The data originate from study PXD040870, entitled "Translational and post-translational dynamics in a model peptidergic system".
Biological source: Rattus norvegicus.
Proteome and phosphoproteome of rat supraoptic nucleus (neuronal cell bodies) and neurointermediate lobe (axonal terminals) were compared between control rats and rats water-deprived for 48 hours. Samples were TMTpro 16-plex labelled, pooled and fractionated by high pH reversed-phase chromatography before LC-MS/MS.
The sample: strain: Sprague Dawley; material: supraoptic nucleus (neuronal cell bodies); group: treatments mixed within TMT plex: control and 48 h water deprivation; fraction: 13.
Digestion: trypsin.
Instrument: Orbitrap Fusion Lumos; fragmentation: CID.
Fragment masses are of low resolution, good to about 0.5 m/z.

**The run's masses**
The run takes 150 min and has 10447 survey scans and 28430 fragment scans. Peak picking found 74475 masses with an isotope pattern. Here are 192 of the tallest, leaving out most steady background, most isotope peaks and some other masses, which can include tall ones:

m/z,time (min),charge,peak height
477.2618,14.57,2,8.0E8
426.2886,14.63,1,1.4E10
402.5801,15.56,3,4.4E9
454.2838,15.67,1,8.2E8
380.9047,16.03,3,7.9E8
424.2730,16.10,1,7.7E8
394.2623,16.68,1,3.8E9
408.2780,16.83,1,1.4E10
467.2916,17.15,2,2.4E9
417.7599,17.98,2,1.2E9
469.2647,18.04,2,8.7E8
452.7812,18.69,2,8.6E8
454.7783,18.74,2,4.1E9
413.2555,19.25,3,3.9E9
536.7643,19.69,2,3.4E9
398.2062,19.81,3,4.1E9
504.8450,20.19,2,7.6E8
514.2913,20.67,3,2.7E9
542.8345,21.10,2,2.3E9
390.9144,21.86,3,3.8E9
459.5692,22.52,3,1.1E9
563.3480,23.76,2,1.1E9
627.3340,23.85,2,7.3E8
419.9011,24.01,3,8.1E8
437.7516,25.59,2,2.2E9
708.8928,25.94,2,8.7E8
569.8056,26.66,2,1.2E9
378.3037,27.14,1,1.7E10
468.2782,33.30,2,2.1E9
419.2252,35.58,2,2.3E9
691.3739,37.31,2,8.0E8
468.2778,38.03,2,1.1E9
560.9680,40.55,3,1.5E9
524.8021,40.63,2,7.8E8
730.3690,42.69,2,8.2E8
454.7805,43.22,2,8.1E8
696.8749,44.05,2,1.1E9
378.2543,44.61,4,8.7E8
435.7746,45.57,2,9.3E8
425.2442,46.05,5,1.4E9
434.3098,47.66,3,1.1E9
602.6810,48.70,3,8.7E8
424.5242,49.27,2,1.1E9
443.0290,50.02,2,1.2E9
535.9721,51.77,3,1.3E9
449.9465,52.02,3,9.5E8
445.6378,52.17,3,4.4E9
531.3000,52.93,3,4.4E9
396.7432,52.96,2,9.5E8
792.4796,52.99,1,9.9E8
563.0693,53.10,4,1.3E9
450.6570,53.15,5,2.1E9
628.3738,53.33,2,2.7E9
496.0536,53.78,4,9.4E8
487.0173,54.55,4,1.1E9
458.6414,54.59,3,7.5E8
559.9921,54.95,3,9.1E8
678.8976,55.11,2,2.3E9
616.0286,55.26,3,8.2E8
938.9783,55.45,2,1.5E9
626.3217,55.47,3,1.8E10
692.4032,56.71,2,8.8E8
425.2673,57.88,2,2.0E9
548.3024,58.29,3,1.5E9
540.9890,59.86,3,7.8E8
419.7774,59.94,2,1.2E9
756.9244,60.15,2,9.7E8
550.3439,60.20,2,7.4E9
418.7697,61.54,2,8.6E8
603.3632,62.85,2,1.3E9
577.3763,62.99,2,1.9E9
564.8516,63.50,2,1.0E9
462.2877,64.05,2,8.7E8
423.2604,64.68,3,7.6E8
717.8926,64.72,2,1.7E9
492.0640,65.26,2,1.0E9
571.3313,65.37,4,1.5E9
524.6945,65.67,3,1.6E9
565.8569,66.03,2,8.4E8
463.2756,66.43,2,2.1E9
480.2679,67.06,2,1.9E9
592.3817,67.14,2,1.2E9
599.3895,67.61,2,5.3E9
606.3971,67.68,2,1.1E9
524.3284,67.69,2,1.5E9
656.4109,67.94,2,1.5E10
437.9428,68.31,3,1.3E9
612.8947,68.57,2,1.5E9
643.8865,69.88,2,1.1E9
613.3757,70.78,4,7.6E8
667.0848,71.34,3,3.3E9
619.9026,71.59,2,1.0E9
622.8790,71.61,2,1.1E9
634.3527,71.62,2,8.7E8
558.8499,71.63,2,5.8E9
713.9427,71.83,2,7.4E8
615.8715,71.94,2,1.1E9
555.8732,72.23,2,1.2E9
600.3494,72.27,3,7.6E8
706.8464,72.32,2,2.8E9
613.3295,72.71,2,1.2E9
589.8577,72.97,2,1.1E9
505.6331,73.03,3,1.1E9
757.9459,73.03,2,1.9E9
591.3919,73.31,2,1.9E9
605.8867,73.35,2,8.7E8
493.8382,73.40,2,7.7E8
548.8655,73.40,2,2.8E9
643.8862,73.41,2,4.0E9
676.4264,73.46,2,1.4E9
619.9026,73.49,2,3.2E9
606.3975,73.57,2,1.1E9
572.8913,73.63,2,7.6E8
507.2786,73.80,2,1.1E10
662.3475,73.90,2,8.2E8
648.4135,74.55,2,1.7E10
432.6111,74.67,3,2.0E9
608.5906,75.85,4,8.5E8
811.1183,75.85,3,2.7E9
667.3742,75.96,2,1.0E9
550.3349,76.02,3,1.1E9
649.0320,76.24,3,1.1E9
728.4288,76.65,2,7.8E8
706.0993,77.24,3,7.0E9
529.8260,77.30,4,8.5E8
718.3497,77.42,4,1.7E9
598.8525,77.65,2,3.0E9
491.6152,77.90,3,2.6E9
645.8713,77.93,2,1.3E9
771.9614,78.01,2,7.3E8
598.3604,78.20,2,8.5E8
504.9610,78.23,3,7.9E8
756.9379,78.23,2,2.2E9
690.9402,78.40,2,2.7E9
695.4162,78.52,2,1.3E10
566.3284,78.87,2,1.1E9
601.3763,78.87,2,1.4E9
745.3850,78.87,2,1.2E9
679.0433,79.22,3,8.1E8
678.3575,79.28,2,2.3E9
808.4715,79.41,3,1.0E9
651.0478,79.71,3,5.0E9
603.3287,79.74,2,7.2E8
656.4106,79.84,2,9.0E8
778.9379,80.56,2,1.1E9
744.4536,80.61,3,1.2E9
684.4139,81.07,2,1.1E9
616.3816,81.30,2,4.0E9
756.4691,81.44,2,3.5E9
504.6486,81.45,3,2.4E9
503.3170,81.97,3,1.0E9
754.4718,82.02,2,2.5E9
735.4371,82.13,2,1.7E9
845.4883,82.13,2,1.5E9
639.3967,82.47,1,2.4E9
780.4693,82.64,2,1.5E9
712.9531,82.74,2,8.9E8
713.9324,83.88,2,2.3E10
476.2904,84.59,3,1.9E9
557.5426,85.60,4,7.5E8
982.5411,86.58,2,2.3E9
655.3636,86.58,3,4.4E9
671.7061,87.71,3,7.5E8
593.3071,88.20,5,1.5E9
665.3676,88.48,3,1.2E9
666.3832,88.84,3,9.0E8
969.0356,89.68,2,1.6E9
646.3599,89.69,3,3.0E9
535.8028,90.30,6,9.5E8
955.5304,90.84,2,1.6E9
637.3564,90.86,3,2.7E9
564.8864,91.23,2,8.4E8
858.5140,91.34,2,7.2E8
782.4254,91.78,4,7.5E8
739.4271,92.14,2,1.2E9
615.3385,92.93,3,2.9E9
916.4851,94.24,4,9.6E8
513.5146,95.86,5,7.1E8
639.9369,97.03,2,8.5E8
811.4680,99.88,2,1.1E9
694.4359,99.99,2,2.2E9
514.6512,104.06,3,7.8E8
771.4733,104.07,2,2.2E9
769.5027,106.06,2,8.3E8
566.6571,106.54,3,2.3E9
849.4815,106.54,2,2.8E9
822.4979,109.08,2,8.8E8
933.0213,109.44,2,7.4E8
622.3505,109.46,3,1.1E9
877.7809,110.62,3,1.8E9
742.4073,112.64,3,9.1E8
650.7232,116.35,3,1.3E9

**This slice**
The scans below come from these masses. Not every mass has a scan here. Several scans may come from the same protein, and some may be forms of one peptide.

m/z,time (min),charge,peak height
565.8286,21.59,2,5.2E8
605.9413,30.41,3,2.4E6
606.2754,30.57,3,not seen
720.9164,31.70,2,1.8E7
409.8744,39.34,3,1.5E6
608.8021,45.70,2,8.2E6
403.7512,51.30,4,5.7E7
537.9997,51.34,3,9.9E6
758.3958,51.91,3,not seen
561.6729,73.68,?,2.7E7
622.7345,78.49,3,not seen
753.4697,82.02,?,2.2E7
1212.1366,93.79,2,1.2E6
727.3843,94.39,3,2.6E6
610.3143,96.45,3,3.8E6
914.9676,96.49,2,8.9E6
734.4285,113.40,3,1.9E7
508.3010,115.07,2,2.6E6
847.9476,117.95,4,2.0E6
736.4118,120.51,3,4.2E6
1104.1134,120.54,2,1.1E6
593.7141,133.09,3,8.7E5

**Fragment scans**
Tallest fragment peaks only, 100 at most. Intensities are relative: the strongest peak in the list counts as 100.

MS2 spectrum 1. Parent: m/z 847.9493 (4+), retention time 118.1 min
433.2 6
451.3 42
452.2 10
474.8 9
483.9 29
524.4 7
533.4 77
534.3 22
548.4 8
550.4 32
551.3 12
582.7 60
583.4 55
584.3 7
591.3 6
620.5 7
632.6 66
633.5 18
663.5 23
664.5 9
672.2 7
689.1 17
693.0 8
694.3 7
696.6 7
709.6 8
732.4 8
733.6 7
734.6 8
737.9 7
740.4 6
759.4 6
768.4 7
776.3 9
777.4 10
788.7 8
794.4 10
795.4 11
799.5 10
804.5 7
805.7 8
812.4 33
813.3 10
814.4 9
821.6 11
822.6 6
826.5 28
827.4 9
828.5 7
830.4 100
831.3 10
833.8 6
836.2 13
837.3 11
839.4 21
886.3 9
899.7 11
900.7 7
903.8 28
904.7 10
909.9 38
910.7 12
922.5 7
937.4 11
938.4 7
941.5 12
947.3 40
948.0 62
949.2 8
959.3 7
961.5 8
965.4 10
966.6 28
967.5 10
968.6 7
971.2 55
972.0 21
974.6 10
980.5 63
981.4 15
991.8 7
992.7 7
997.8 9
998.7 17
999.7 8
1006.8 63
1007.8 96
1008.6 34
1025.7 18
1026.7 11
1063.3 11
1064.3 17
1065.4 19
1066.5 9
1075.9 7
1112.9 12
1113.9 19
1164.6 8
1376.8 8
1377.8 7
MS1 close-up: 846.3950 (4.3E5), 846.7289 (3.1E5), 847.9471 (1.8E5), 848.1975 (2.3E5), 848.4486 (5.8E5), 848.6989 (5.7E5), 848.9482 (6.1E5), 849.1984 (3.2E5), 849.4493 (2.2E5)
Suggested sequence: unknown

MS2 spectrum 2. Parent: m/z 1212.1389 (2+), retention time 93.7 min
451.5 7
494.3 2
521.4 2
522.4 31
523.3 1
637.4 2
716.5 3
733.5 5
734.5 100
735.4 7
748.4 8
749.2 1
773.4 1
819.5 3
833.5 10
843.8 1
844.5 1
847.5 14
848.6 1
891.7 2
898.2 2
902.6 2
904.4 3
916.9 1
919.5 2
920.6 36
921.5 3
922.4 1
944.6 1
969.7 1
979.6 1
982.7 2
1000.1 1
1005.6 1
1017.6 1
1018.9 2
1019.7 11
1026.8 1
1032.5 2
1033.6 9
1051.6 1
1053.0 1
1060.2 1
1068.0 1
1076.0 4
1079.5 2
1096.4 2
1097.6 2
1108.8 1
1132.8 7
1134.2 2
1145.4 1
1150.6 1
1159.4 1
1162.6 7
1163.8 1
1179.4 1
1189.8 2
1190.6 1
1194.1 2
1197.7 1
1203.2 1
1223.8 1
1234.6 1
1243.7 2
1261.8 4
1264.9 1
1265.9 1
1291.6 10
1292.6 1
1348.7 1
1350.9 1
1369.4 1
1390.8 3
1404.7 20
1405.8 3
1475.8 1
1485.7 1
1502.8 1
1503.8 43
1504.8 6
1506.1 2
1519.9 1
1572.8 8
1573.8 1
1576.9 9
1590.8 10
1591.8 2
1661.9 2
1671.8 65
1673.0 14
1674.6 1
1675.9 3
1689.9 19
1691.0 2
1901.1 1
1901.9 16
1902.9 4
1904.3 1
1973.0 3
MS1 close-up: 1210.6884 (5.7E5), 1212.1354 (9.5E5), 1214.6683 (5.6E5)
Suggested sequence: [+304.2071]-GC[+57.0215]PEVGEEELVSVPDAK[+304.2071] (0.99)
Ion assignments: 451.5 y1+, 522.4 y2+, 523.3 y2+ M+1, 716.5 y4-H2O+, 734.5 y4+, 735.4 y4+ M+1, 748.4 b4+, 749.2 b4+ M+1, 819.5 a5+, 833.5 y5+, 847.5 b5+, 848.6 b5+ M+1, 902.6 y6-H2O+, 904.4 b6+, 920.6 y6+, 921.5 y6+ M+1, 1019.7 y7+, 1033.6 b7+, 1132.8 y8+, 1162.6 b8+, 1163.8 b8+ M+1, 1261.8 y9+, 1291.6 b9+, 1292.6 b9+ M+1, 1390.8 y10+, 1404.7 b10+, 1405.8 b10+ M+1, 1503.8 b11+, 1504.8 b11+ M+1, 1572.8 b12-H2O+, 1573.8 b12-H2O+ M+1, 1576.9 y12+, 1590.8 b12+, 1591.8 b12+ M+1, 1661.9 a13+, 1671.8 b13-H2O+, 1675.9 y13+, 1689.9 b13+, 1691.0 b13+ M+1, 1901.9 b15+, 1902.9 b15+ M+1, 1973.0 b16+

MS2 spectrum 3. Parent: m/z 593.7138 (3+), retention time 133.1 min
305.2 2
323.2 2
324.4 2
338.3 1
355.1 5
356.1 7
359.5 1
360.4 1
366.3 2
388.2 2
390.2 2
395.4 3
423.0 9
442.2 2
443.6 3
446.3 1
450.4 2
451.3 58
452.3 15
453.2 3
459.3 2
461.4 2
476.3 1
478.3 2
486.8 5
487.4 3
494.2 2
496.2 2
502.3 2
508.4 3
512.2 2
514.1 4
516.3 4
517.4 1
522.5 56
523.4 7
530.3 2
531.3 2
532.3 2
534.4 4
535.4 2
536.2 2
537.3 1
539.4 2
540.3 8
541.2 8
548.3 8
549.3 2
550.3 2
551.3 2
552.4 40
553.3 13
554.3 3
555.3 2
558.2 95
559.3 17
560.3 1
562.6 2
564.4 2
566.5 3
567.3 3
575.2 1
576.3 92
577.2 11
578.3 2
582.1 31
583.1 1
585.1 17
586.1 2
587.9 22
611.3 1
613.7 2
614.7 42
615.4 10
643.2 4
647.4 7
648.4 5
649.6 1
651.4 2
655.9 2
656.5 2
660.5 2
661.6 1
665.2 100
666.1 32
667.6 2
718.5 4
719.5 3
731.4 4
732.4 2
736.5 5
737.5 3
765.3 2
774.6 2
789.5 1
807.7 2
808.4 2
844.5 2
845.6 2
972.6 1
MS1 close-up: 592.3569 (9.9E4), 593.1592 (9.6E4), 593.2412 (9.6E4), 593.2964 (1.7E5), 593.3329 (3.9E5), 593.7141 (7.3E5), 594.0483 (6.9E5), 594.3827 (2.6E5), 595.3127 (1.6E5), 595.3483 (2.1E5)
Suggested sequence: [+304.2071]-LLEALQAALTK[+304.2071] (0.99)
Ion assignments: 423.0 b5++, 451.3 y1+, 452.3 y1+ M+1, 522.5 b7++, 534.4 y2-H2O+, 552.4 y2+, 553.3 y2+ M+1, 558.2 b8++, 587.9 p-H2O+++, 614.7 b9++, 665.2 b10++ or y3+, 731.4 b4+, 732.4 b4+ M+1, 736.5 y4+, 844.5 b5+

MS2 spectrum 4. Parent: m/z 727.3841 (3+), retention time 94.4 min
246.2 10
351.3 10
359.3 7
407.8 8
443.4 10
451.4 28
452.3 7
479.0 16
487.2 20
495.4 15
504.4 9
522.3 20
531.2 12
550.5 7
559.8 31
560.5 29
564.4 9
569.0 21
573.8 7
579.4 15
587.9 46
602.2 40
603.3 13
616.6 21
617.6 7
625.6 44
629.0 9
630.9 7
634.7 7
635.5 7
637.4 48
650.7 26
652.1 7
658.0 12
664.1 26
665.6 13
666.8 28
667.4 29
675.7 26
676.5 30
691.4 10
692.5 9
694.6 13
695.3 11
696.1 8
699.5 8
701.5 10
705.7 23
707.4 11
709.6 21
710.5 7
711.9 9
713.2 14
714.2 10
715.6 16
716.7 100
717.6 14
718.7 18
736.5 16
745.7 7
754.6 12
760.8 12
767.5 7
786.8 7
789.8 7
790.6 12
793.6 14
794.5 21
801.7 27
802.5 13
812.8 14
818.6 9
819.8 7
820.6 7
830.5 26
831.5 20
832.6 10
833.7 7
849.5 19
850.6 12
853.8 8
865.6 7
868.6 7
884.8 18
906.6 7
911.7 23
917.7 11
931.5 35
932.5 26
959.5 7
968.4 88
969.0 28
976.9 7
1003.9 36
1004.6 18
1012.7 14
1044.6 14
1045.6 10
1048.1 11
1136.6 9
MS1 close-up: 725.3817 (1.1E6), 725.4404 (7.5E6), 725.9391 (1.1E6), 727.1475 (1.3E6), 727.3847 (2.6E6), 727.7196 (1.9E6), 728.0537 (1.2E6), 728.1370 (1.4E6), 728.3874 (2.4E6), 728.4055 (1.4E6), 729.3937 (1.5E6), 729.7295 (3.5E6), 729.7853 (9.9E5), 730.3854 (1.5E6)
Suggested sequence: [+304.2071]-TDNTLGTEITVEDQLAR (0.99)
Ion assignments: 246.2 y2+, 359.3 y3+, 487.2 y4+, 559.8 b8-H2O++, 569.0 b8++, 602.2 y5+, 603.3 y5+ M+1, 625.6 b9++, 635.5 b3+, 716.7 b11-H2O++, 736.5 b4+, 830.5 y7+ or y15++, 849.5 b5+, 850.6 b5+ M+1, 906.6 b6+, 911.7 b14++, 931.5 y8+, 932.5 y8+ M+1, 968.4 b15++, 1003.9 b16++, 1044.6 y9+, 1045.6 y9+ M+1, 1136.6 b8+

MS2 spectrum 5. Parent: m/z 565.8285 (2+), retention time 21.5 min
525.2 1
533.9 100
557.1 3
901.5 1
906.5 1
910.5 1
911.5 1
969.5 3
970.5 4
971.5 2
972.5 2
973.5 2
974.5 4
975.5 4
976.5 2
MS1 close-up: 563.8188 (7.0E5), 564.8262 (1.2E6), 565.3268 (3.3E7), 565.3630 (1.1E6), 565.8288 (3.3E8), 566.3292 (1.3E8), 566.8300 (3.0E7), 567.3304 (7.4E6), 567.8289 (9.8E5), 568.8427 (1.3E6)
Suggested sequence: not identified

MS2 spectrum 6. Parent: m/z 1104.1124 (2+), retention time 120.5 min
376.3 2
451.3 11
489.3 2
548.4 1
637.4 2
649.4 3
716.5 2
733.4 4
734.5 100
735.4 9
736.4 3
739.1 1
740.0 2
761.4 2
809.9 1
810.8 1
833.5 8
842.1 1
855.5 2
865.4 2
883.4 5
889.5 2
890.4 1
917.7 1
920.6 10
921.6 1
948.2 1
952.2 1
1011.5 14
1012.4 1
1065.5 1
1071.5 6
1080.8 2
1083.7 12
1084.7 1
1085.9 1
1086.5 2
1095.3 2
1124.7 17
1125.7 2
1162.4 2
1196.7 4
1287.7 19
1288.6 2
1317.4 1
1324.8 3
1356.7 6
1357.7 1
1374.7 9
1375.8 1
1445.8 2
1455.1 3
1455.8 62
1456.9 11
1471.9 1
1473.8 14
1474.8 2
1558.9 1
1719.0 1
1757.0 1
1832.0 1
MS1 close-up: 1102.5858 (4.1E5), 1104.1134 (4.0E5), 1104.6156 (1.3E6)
Suggested sequence: [+304.2071]-ALC[+57.0215]SFQIYSVPWK[+304.2071] (0.99)
Ion assignments: 451.3 y1+, 637.4 y2+, 649.4 b3+, 734.5 y3+, 735.4 y3+ M+1, 833.5 y4+, 883.4 b5+, 920.6 y5+, 921.6 y5+ M+1, 1011.5 b6+, 1012.4 b6+ M+1, 1083.7 y6+, 1084.7 y6+ M+1, 1124.7 b7+, 1125.7 b7+ M+1, 1196.7 y7+, 1287.7 b8+, 1288.6 b8+ M+1, 1324.8 y8+, 1356.7 b9-H2O+, 1374.7 b9+, 1375.8 b9+ M+1, 1455.8 b10-H2O+, 1456.9 b10-H2O+ M+1, 1473.8 b10+, 1474.8 b10+ M+1

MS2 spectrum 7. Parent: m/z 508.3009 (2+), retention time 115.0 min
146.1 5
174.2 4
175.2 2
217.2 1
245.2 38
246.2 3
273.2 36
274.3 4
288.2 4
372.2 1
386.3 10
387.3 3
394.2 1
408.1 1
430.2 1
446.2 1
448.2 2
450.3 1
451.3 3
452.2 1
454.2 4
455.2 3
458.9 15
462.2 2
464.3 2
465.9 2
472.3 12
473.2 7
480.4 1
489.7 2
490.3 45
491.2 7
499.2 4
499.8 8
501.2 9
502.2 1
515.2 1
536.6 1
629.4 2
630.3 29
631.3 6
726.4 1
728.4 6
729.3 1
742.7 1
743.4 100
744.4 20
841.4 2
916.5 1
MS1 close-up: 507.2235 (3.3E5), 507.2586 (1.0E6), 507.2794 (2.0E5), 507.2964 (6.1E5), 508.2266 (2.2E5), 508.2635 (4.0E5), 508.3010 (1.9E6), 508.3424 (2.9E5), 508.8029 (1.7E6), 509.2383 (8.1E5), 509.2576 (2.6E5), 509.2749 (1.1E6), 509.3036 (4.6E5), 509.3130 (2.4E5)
Suggested sequence: [+42.0106]-MTLLQLVR (0.90)
Ion assignments: 146.1 a1+, 174.2 b1+, 501.2 b4+, 502.2 b4+ M+1, 629.4 b5+

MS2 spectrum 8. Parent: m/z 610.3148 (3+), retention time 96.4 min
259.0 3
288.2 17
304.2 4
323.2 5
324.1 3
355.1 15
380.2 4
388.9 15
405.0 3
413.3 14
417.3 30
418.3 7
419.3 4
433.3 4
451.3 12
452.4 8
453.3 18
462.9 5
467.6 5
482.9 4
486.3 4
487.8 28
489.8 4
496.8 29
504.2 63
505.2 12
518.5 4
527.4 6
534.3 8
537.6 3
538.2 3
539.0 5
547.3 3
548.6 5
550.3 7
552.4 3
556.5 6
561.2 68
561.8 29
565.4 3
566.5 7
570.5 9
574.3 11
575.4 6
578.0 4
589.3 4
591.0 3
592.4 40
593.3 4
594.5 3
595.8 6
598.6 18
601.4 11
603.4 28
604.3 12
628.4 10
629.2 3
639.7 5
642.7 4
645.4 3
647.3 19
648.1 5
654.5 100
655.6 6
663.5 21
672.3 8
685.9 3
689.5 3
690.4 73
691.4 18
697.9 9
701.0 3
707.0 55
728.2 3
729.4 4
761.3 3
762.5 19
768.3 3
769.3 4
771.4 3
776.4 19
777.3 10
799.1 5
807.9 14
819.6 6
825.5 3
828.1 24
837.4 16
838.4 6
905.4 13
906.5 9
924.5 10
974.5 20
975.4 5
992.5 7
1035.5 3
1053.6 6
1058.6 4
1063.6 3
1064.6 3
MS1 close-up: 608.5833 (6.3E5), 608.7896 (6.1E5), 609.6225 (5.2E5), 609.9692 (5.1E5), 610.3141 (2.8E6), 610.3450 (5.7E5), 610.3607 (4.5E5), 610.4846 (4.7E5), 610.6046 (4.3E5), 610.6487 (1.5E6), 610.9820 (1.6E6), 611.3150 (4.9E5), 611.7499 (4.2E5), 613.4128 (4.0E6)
Suggested sequence: [+304.2071]-DNLEESFSVSELR (0.99)
Ion assignments: 288.2 y2+, 417.3 y3+, 418.3 y3+ M+1, 486.3 y4-H2O+, 487.8 b6-H2O++, 496.8 b6++, 504.2 y4+, 505.2 y4+ M+1, 534.3 b2+, 561.2 b7-H2O++, 570.5 b7++, 603.4 y5+, 604.3 y5+ M+1, 647.3 b3+, 654.5 b9-H2O++, 663.5 b9++, 672.3 y6-H2O+, 690.4 y6+, 691.4 y6+ M+1, 697.9 b10-H2O++, 707.0 b10++, 762.5 b11-H2O++, 776.4 b4+, 777.3 b4+ M+1, 828.1 b12++, 837.4 y7+, 838.4 y7+ M+1, 905.4 b5+, 906.5 b5+ M+1, 924.5 y8+, 974.5 b6-H2O+, 992.5 b6+, 1053.6 y9+

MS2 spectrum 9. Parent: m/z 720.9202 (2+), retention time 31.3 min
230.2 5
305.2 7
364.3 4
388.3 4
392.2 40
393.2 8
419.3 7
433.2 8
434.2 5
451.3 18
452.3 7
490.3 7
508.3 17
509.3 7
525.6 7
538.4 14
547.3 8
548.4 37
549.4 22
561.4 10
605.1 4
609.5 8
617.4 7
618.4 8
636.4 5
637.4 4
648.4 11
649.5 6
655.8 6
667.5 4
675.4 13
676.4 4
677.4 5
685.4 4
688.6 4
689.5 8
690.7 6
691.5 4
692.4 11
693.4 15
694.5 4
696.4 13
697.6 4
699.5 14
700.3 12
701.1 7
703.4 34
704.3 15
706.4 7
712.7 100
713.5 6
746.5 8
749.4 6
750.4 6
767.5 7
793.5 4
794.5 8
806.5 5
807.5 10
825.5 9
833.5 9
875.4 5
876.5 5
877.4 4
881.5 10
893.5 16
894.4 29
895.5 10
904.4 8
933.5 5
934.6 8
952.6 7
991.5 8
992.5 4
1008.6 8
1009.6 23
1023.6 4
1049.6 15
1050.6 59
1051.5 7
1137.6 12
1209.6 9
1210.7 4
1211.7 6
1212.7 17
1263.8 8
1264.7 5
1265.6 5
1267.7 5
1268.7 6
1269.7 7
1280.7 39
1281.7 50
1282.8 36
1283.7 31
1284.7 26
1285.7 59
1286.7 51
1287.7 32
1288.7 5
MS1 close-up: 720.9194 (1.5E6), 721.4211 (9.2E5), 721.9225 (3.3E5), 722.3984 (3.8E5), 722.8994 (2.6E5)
Suggested sequence: [+304.2071]-QNTTGSPK[+304.2071] (0.99)
Ion assignments: 451.3 y1+, 452.3 y1+ M+1, 547.3 b2+, 548.4 y2+, 617.4 y3-H2O+, 618.4 y3-NH3+, 648.4 b3+, 675.4 y4-NH3+, 676.4 y4-NH3+ M+1, 692.4 y4+, 749.4 b4+, 793.5 y5+, 806.5 b5+, 875.4 b6-H2O+, 893.5 b6+, 894.4 y6+, 895.5 y6+ M+1, 991.5 y7-NH3+, 992.5 y7-NH3+ M+1, 1008.6 y7+

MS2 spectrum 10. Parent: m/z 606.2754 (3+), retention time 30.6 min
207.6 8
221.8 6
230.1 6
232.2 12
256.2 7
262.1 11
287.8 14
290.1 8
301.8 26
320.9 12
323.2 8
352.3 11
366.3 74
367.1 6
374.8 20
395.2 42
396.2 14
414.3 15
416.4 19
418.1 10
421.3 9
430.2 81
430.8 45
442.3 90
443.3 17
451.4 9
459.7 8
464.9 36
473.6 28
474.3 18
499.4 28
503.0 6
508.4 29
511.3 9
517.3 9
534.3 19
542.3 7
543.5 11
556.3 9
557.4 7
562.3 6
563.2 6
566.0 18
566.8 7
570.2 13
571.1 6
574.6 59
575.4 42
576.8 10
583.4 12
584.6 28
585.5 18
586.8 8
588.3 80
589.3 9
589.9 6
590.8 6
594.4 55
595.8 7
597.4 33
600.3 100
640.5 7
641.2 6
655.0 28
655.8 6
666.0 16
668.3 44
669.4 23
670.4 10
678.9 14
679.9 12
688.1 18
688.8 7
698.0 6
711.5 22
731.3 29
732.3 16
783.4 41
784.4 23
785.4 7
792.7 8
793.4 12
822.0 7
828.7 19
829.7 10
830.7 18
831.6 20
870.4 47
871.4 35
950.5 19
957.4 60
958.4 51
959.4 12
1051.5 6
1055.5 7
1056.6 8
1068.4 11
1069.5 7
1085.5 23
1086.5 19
Suggested sequence: [+304.2071]-HC[+57.0215]EQSSDC[+57.0215]IYGR via the M+1 peak (0.99)
Ion assignments: 221.8 b1++, 232.2 y2+, 301.8 b2++, 366.3 b3++, 395.2 y3+, 396.2 y3+ M+1, 414.3 a1+, 430.2 b4++, 442.3 b1+, 443.3 b1+ M+1, 508.4 y4+ or b6-H2O++, 517.3 b6++, 543.5 y9++, 574.6 b7++, 655.0 b8++, 668.3 y5+, 669.4 y5+ M+1, 688.1 y11++, 711.5 b9++, 731.3 b3+, 732.3 b3+ M+1, 783.4 y6+, 784.4 y6+ M+1, 870.4 y7+, 957.4 y8+, 1068.4 y9-NH3+, 1069.5 y9-NH3+ M+1, 1085.5 y9+, 1086.5 y9+ M+1

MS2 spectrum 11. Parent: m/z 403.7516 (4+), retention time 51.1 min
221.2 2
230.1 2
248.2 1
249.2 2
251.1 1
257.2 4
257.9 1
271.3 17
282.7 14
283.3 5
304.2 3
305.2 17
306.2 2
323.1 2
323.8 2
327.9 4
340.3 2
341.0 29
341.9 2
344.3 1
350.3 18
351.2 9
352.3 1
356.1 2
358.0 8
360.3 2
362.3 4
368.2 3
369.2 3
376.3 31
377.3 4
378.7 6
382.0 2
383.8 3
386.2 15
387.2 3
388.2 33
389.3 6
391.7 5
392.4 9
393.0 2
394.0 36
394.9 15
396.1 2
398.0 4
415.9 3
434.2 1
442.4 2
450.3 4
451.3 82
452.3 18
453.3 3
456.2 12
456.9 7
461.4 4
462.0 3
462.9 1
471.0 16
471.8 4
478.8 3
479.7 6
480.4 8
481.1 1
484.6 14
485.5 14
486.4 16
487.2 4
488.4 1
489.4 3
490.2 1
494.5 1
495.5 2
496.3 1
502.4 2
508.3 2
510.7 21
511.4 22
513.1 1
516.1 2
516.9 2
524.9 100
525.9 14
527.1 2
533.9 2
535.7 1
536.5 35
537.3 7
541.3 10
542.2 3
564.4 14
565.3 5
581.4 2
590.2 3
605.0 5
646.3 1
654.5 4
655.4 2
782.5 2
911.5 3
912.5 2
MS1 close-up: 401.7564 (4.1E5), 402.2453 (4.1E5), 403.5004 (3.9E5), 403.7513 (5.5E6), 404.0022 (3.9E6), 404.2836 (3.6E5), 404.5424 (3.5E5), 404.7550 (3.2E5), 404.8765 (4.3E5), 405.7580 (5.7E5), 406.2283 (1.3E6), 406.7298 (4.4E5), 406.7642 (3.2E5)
Suggested sequence: [+304.2071]-VHLQEHLK[+304.2071] (0.99)
Ion assignments: 271.3 b2++, 282.7 y2++, 350.3 b6+++, 376.3 a1+, 388.2 b7+++, 415.9 y4++, 451.3 y1+, 452.3 y1+ M+1, 456.2 b5++, 471.0 y5-H2O++, 479.7 y5++, 524.9 b6++, 536.5 y6++, 541.3 b2+, 542.2 b2+ M+1, 564.4 y2+, 565.3 y2+ M+1, 605.0 y7++, 654.5 b3+, 655.4 b3+ M+1, 911.5 b5+, 912.5 b5+ M+1

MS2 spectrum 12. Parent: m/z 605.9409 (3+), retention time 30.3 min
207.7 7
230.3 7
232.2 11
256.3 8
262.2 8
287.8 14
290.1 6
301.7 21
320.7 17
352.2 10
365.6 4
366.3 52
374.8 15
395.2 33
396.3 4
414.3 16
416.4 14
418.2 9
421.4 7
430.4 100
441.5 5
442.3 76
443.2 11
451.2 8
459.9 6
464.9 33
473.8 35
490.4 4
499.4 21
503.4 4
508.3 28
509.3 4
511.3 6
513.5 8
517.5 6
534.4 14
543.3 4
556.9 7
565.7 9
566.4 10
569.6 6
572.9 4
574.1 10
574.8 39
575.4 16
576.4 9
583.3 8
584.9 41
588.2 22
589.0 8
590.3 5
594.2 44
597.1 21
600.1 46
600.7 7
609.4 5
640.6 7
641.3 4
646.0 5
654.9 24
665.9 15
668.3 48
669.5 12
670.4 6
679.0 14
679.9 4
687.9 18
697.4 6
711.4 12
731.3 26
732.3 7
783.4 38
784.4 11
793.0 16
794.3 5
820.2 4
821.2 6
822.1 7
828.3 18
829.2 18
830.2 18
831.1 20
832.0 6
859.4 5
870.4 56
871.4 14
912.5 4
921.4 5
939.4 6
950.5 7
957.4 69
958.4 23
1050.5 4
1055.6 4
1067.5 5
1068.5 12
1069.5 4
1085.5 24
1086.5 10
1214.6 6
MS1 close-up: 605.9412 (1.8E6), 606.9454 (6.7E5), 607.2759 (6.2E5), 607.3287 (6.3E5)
Suggested sequence: [+304.2071]-HC[+57.0215]EQSSDC[+57.0215]IYGR (0.99)
Ion assignments: 232.2 y2+, 301.7 b2++, 366.3 b3++, 395.2 y3+, 396.3 y3+ M+1, 414.3 a1+, 430.4 b4++, 442.3 b1+, 443.2 b1+ M+1, 473.8 b5++, 508.3 y4+, 509.3 y4+ M+1, 517.5 b6++, 534.4 y9-H2O++, 543.3 y9++, 574.8 b7++, 600.1 p-H2O+++, 654.9 b8++, 668.3 y5+, 669.5 y5+ M+1, 679.0 y11-H2O++, 687.9 y11++, 711.4 b9++, 731.3 b3+, 732.3 b3+ M+1, 783.4 y6+, 784.4 y6+ M+1, 793.0 b10++, 859.4 b4+, 870.4 y7+, 871.4 y7+ M+1, 939.4 y8-H2O+, 957.4 y8+, 958.4 y8+ M+1, 1068.5 y9-NH3+, 1069.5 y9-NH3+ M+1, 1085.5 y9+, 1086.5 y9+ M+1, 1214.6 y10+

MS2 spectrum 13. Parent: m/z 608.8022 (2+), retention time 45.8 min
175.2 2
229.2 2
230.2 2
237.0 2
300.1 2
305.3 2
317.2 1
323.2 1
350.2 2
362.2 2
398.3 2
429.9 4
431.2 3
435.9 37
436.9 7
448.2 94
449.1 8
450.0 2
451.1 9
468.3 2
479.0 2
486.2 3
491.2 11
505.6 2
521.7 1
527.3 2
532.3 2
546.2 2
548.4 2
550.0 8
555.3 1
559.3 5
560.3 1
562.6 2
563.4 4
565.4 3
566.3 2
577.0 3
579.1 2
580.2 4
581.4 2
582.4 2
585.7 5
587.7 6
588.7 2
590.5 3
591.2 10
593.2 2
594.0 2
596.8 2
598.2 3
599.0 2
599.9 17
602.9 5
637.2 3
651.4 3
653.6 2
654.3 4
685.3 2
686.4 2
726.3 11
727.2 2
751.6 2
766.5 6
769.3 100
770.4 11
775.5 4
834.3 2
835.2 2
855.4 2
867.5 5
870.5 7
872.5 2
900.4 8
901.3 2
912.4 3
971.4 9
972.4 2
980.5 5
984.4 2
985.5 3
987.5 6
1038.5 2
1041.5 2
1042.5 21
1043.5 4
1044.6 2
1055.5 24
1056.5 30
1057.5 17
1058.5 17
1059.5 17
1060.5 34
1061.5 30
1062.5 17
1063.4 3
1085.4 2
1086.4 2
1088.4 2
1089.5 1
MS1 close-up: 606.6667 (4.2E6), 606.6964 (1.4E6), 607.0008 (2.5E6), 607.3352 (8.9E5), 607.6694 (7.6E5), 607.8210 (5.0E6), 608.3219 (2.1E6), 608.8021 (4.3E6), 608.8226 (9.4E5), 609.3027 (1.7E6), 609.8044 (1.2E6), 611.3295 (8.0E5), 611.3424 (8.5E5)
Suggested sequence: [+304.2071]-GEYDMAAR (0.99)
Ion assignments: 431.2 y4-NH3+, 448.2 y4+, 449.1 y4+ M+1, 491.2 b2+, 563.4 y5+, 599.9 p-H2O++, 654.3 b3+, 726.3 y6+, 727.2 y6+ M+1, 769.3 b4+, 770.4 b4+ M+1, 900.4 b5+, 901.3 b5+ M+1, 971.4 b6+, 972.4 b6+ M+1, 1042.5 b7+, 1043.5 b7+ M+1

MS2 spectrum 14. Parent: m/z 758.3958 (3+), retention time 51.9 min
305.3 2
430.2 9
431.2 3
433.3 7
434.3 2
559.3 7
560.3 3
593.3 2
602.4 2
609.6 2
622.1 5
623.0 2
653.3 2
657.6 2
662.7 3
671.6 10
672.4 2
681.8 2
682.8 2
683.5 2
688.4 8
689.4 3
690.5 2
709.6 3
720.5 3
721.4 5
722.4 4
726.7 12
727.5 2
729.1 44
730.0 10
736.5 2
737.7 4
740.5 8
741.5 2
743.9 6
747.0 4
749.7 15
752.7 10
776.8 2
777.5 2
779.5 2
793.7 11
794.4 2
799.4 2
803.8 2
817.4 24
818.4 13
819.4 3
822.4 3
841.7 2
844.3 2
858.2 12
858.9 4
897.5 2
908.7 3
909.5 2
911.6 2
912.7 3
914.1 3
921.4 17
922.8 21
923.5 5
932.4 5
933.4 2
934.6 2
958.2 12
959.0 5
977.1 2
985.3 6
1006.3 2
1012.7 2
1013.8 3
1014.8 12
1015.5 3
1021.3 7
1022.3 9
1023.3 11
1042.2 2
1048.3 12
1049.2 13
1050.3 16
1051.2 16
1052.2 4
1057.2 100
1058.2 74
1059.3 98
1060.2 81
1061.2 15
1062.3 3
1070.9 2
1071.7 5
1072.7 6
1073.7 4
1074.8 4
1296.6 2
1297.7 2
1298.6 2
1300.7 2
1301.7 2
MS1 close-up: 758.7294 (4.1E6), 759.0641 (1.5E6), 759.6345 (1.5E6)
Suggested sequence: [+304.2071]-QC[+57.0215]QTSK[+304.2071]DEEEALAR (0.99)
Ion assignments: 430.2 y4+, 431.2 y4+ M+1, 433.3 b1+, 434.3 b1+ M+1, 559.3 y5+, 593.3 b2+, 671.6 b6++, 682.8 y9++, 688.4 y6+, 689.4 y6+ M+1, 721.4 b3+, 726.7 y10++, 729.1 b7++, 752.7 p-H2O+++, 793.7 b8++, 817.4 y7+, 818.4 y7+ M+1, 822.4 b4+, 858.2 b9++, 921.4 y13++, 922.8 b10++, 932.4 y8+, 933.4 y8+ M+1, 958.2 b11++, 1014.8 b12++, 1050.3 b13++

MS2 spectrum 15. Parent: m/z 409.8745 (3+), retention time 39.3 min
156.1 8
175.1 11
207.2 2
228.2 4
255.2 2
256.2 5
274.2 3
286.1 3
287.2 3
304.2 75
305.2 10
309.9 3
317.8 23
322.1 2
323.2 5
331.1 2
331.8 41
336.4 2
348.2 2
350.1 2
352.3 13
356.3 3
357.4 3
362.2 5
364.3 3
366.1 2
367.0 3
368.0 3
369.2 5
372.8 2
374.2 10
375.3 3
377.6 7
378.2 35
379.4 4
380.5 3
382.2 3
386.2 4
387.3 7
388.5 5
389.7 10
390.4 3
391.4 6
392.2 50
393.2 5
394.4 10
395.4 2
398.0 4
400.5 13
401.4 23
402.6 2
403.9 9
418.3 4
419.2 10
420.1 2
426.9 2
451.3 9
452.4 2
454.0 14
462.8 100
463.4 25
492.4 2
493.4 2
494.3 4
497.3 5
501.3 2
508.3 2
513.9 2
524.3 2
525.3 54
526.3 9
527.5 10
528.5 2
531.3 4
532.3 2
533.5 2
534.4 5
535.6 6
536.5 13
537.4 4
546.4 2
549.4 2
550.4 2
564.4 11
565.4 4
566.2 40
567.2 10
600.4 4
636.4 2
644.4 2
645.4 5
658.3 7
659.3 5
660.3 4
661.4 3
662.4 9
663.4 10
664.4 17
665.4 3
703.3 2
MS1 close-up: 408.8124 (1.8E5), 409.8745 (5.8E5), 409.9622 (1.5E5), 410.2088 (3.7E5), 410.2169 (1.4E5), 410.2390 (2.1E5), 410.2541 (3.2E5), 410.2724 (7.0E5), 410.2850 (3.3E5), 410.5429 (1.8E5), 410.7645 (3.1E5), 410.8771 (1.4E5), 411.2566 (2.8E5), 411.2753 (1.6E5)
Suggested sequence: [+304.2071]-GYHFDER (0.98)
Ion assignments: 175.1 y1+, 304.2 y2+, 331.8 b3++, 352.3 y5++, 362.2 b1+, 403.9 p-H2O+++, 419.2 y3+, 420.1 y3+ M+1, 454.0 b5-H2O++, 462.8 b5++, 497.3 a2+, 525.3 b2+, 526.3 b2+ M+1, 527.5 b6++, 566.2 y4+, 567.2 y4+ M+1, 662.4 b3+, 703.3 y5+

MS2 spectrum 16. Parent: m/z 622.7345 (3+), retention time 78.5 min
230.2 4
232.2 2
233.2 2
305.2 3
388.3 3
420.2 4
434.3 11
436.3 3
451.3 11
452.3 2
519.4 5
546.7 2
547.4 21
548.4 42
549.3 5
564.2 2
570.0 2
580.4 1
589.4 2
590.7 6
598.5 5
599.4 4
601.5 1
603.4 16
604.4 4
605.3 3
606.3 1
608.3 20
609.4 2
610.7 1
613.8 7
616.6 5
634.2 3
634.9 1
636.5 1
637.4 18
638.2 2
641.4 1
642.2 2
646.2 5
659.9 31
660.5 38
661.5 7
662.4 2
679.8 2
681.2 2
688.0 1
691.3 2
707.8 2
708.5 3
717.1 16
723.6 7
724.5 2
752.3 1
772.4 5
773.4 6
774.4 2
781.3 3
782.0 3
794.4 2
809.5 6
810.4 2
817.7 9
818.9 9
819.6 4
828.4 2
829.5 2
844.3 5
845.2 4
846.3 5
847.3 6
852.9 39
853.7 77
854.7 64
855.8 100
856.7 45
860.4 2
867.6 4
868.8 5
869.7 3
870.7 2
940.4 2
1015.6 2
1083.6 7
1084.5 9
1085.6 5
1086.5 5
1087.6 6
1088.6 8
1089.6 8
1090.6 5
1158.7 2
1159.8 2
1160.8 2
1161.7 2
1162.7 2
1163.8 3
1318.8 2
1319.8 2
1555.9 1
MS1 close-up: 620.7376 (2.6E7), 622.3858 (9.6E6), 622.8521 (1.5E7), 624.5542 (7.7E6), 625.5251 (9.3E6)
Suggested sequence: [+304.2071]-ELPEK[+304.2071]LPK[+304.2071] (0.99)
Ion assignments: 434.3 b1+, 451.3 y1+, 452.3 y1+ M+1, 519.4 a2+, 547.4 b2+ or y4++, 548.4 y2+, 549.3 y2+ M+1, 659.9 b6++, 660.5 y6++, 717.1 y7++, 773.4 b4+, 774.4 b4+ M+1, 1318.8 b6+

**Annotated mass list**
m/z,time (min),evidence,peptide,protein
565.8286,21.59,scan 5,no label,-
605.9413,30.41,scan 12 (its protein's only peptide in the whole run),[+304.2071]-HC[+57.0215]EQSSDC[+57.0215]IYGR,Dipk1b (rests on one peptide)
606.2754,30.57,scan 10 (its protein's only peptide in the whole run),[+304.2071]-HC[+57.0215]EQSSDC[+57.0215]IYGR via the M+1 peak,Dipk1b (rests on one peptide)
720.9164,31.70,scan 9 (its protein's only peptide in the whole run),[+304.2071]-QNTTGSPK[+304.2071],Pard3 (rests on one peptide)
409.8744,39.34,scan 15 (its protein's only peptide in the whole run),[+304.2071]-GYHFDER,Entpd2 (rests on one peptide)
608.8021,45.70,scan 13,[+304.2071]-GEYDMAAR,Vps41
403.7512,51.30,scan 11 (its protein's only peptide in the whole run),[+304.2071]-VHLQEHLK[+304.2071],Mtx3 (rests on one peptide)
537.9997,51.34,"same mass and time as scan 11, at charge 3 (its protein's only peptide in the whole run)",[+304.2071]-VHLQEHLK[+304.2071],Mtx3 (rests on one peptide)
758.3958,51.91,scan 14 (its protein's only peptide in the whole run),[+304.2071]-QC[+57.0215]QTSK[+304.2071]DEEEALAR,Cwf19l1 (rests on one peptide)
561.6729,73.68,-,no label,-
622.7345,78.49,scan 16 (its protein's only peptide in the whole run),[+304.2071]-ELPEK[+304.2071]LPK[+304.2071],Dcn (rests on one peptide)
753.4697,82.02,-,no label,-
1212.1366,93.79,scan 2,[+304.2071]-GC[+57.0215]PEVGEEELVSVPDAK[+304.2071],Pald1
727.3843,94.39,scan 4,[+304.2071]-TDNTLGTEITVEDQLAR,Vdac1
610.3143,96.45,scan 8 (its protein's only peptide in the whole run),[+304.2071]-DNLEESFSVSELR,Lactb2 (rests on one peptide)
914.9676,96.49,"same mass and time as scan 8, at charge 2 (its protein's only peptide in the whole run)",[+304.2071]-DNLEESFSVSELR,Lactb2 (rests on one peptide)
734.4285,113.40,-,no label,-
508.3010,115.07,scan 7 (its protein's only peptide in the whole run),[+42.0106]-MTLLQLVR,Ndufb1 (rests on one peptide)
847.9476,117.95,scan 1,no label,-
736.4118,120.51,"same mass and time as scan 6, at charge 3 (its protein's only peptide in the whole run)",[+304.2071]-ALC[+57.0215]SFQIYSVPWK[+304.2071],Cst3 (rests on one peptide)
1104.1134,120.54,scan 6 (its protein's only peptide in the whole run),[+304.2071]-ALC[+57.0215]SFQIYSVPWK[+304.2071],Cst3 (rests on one peptide)
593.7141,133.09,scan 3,[+304.2071]-LLEALQAALTK[+304.2071],Pald1

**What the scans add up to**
- Scans 2 and 3: 2 peptides of Paladin (Pald1, D3ZCT5). These scans cover residues 642-652 and 685-701 of its 857 residues.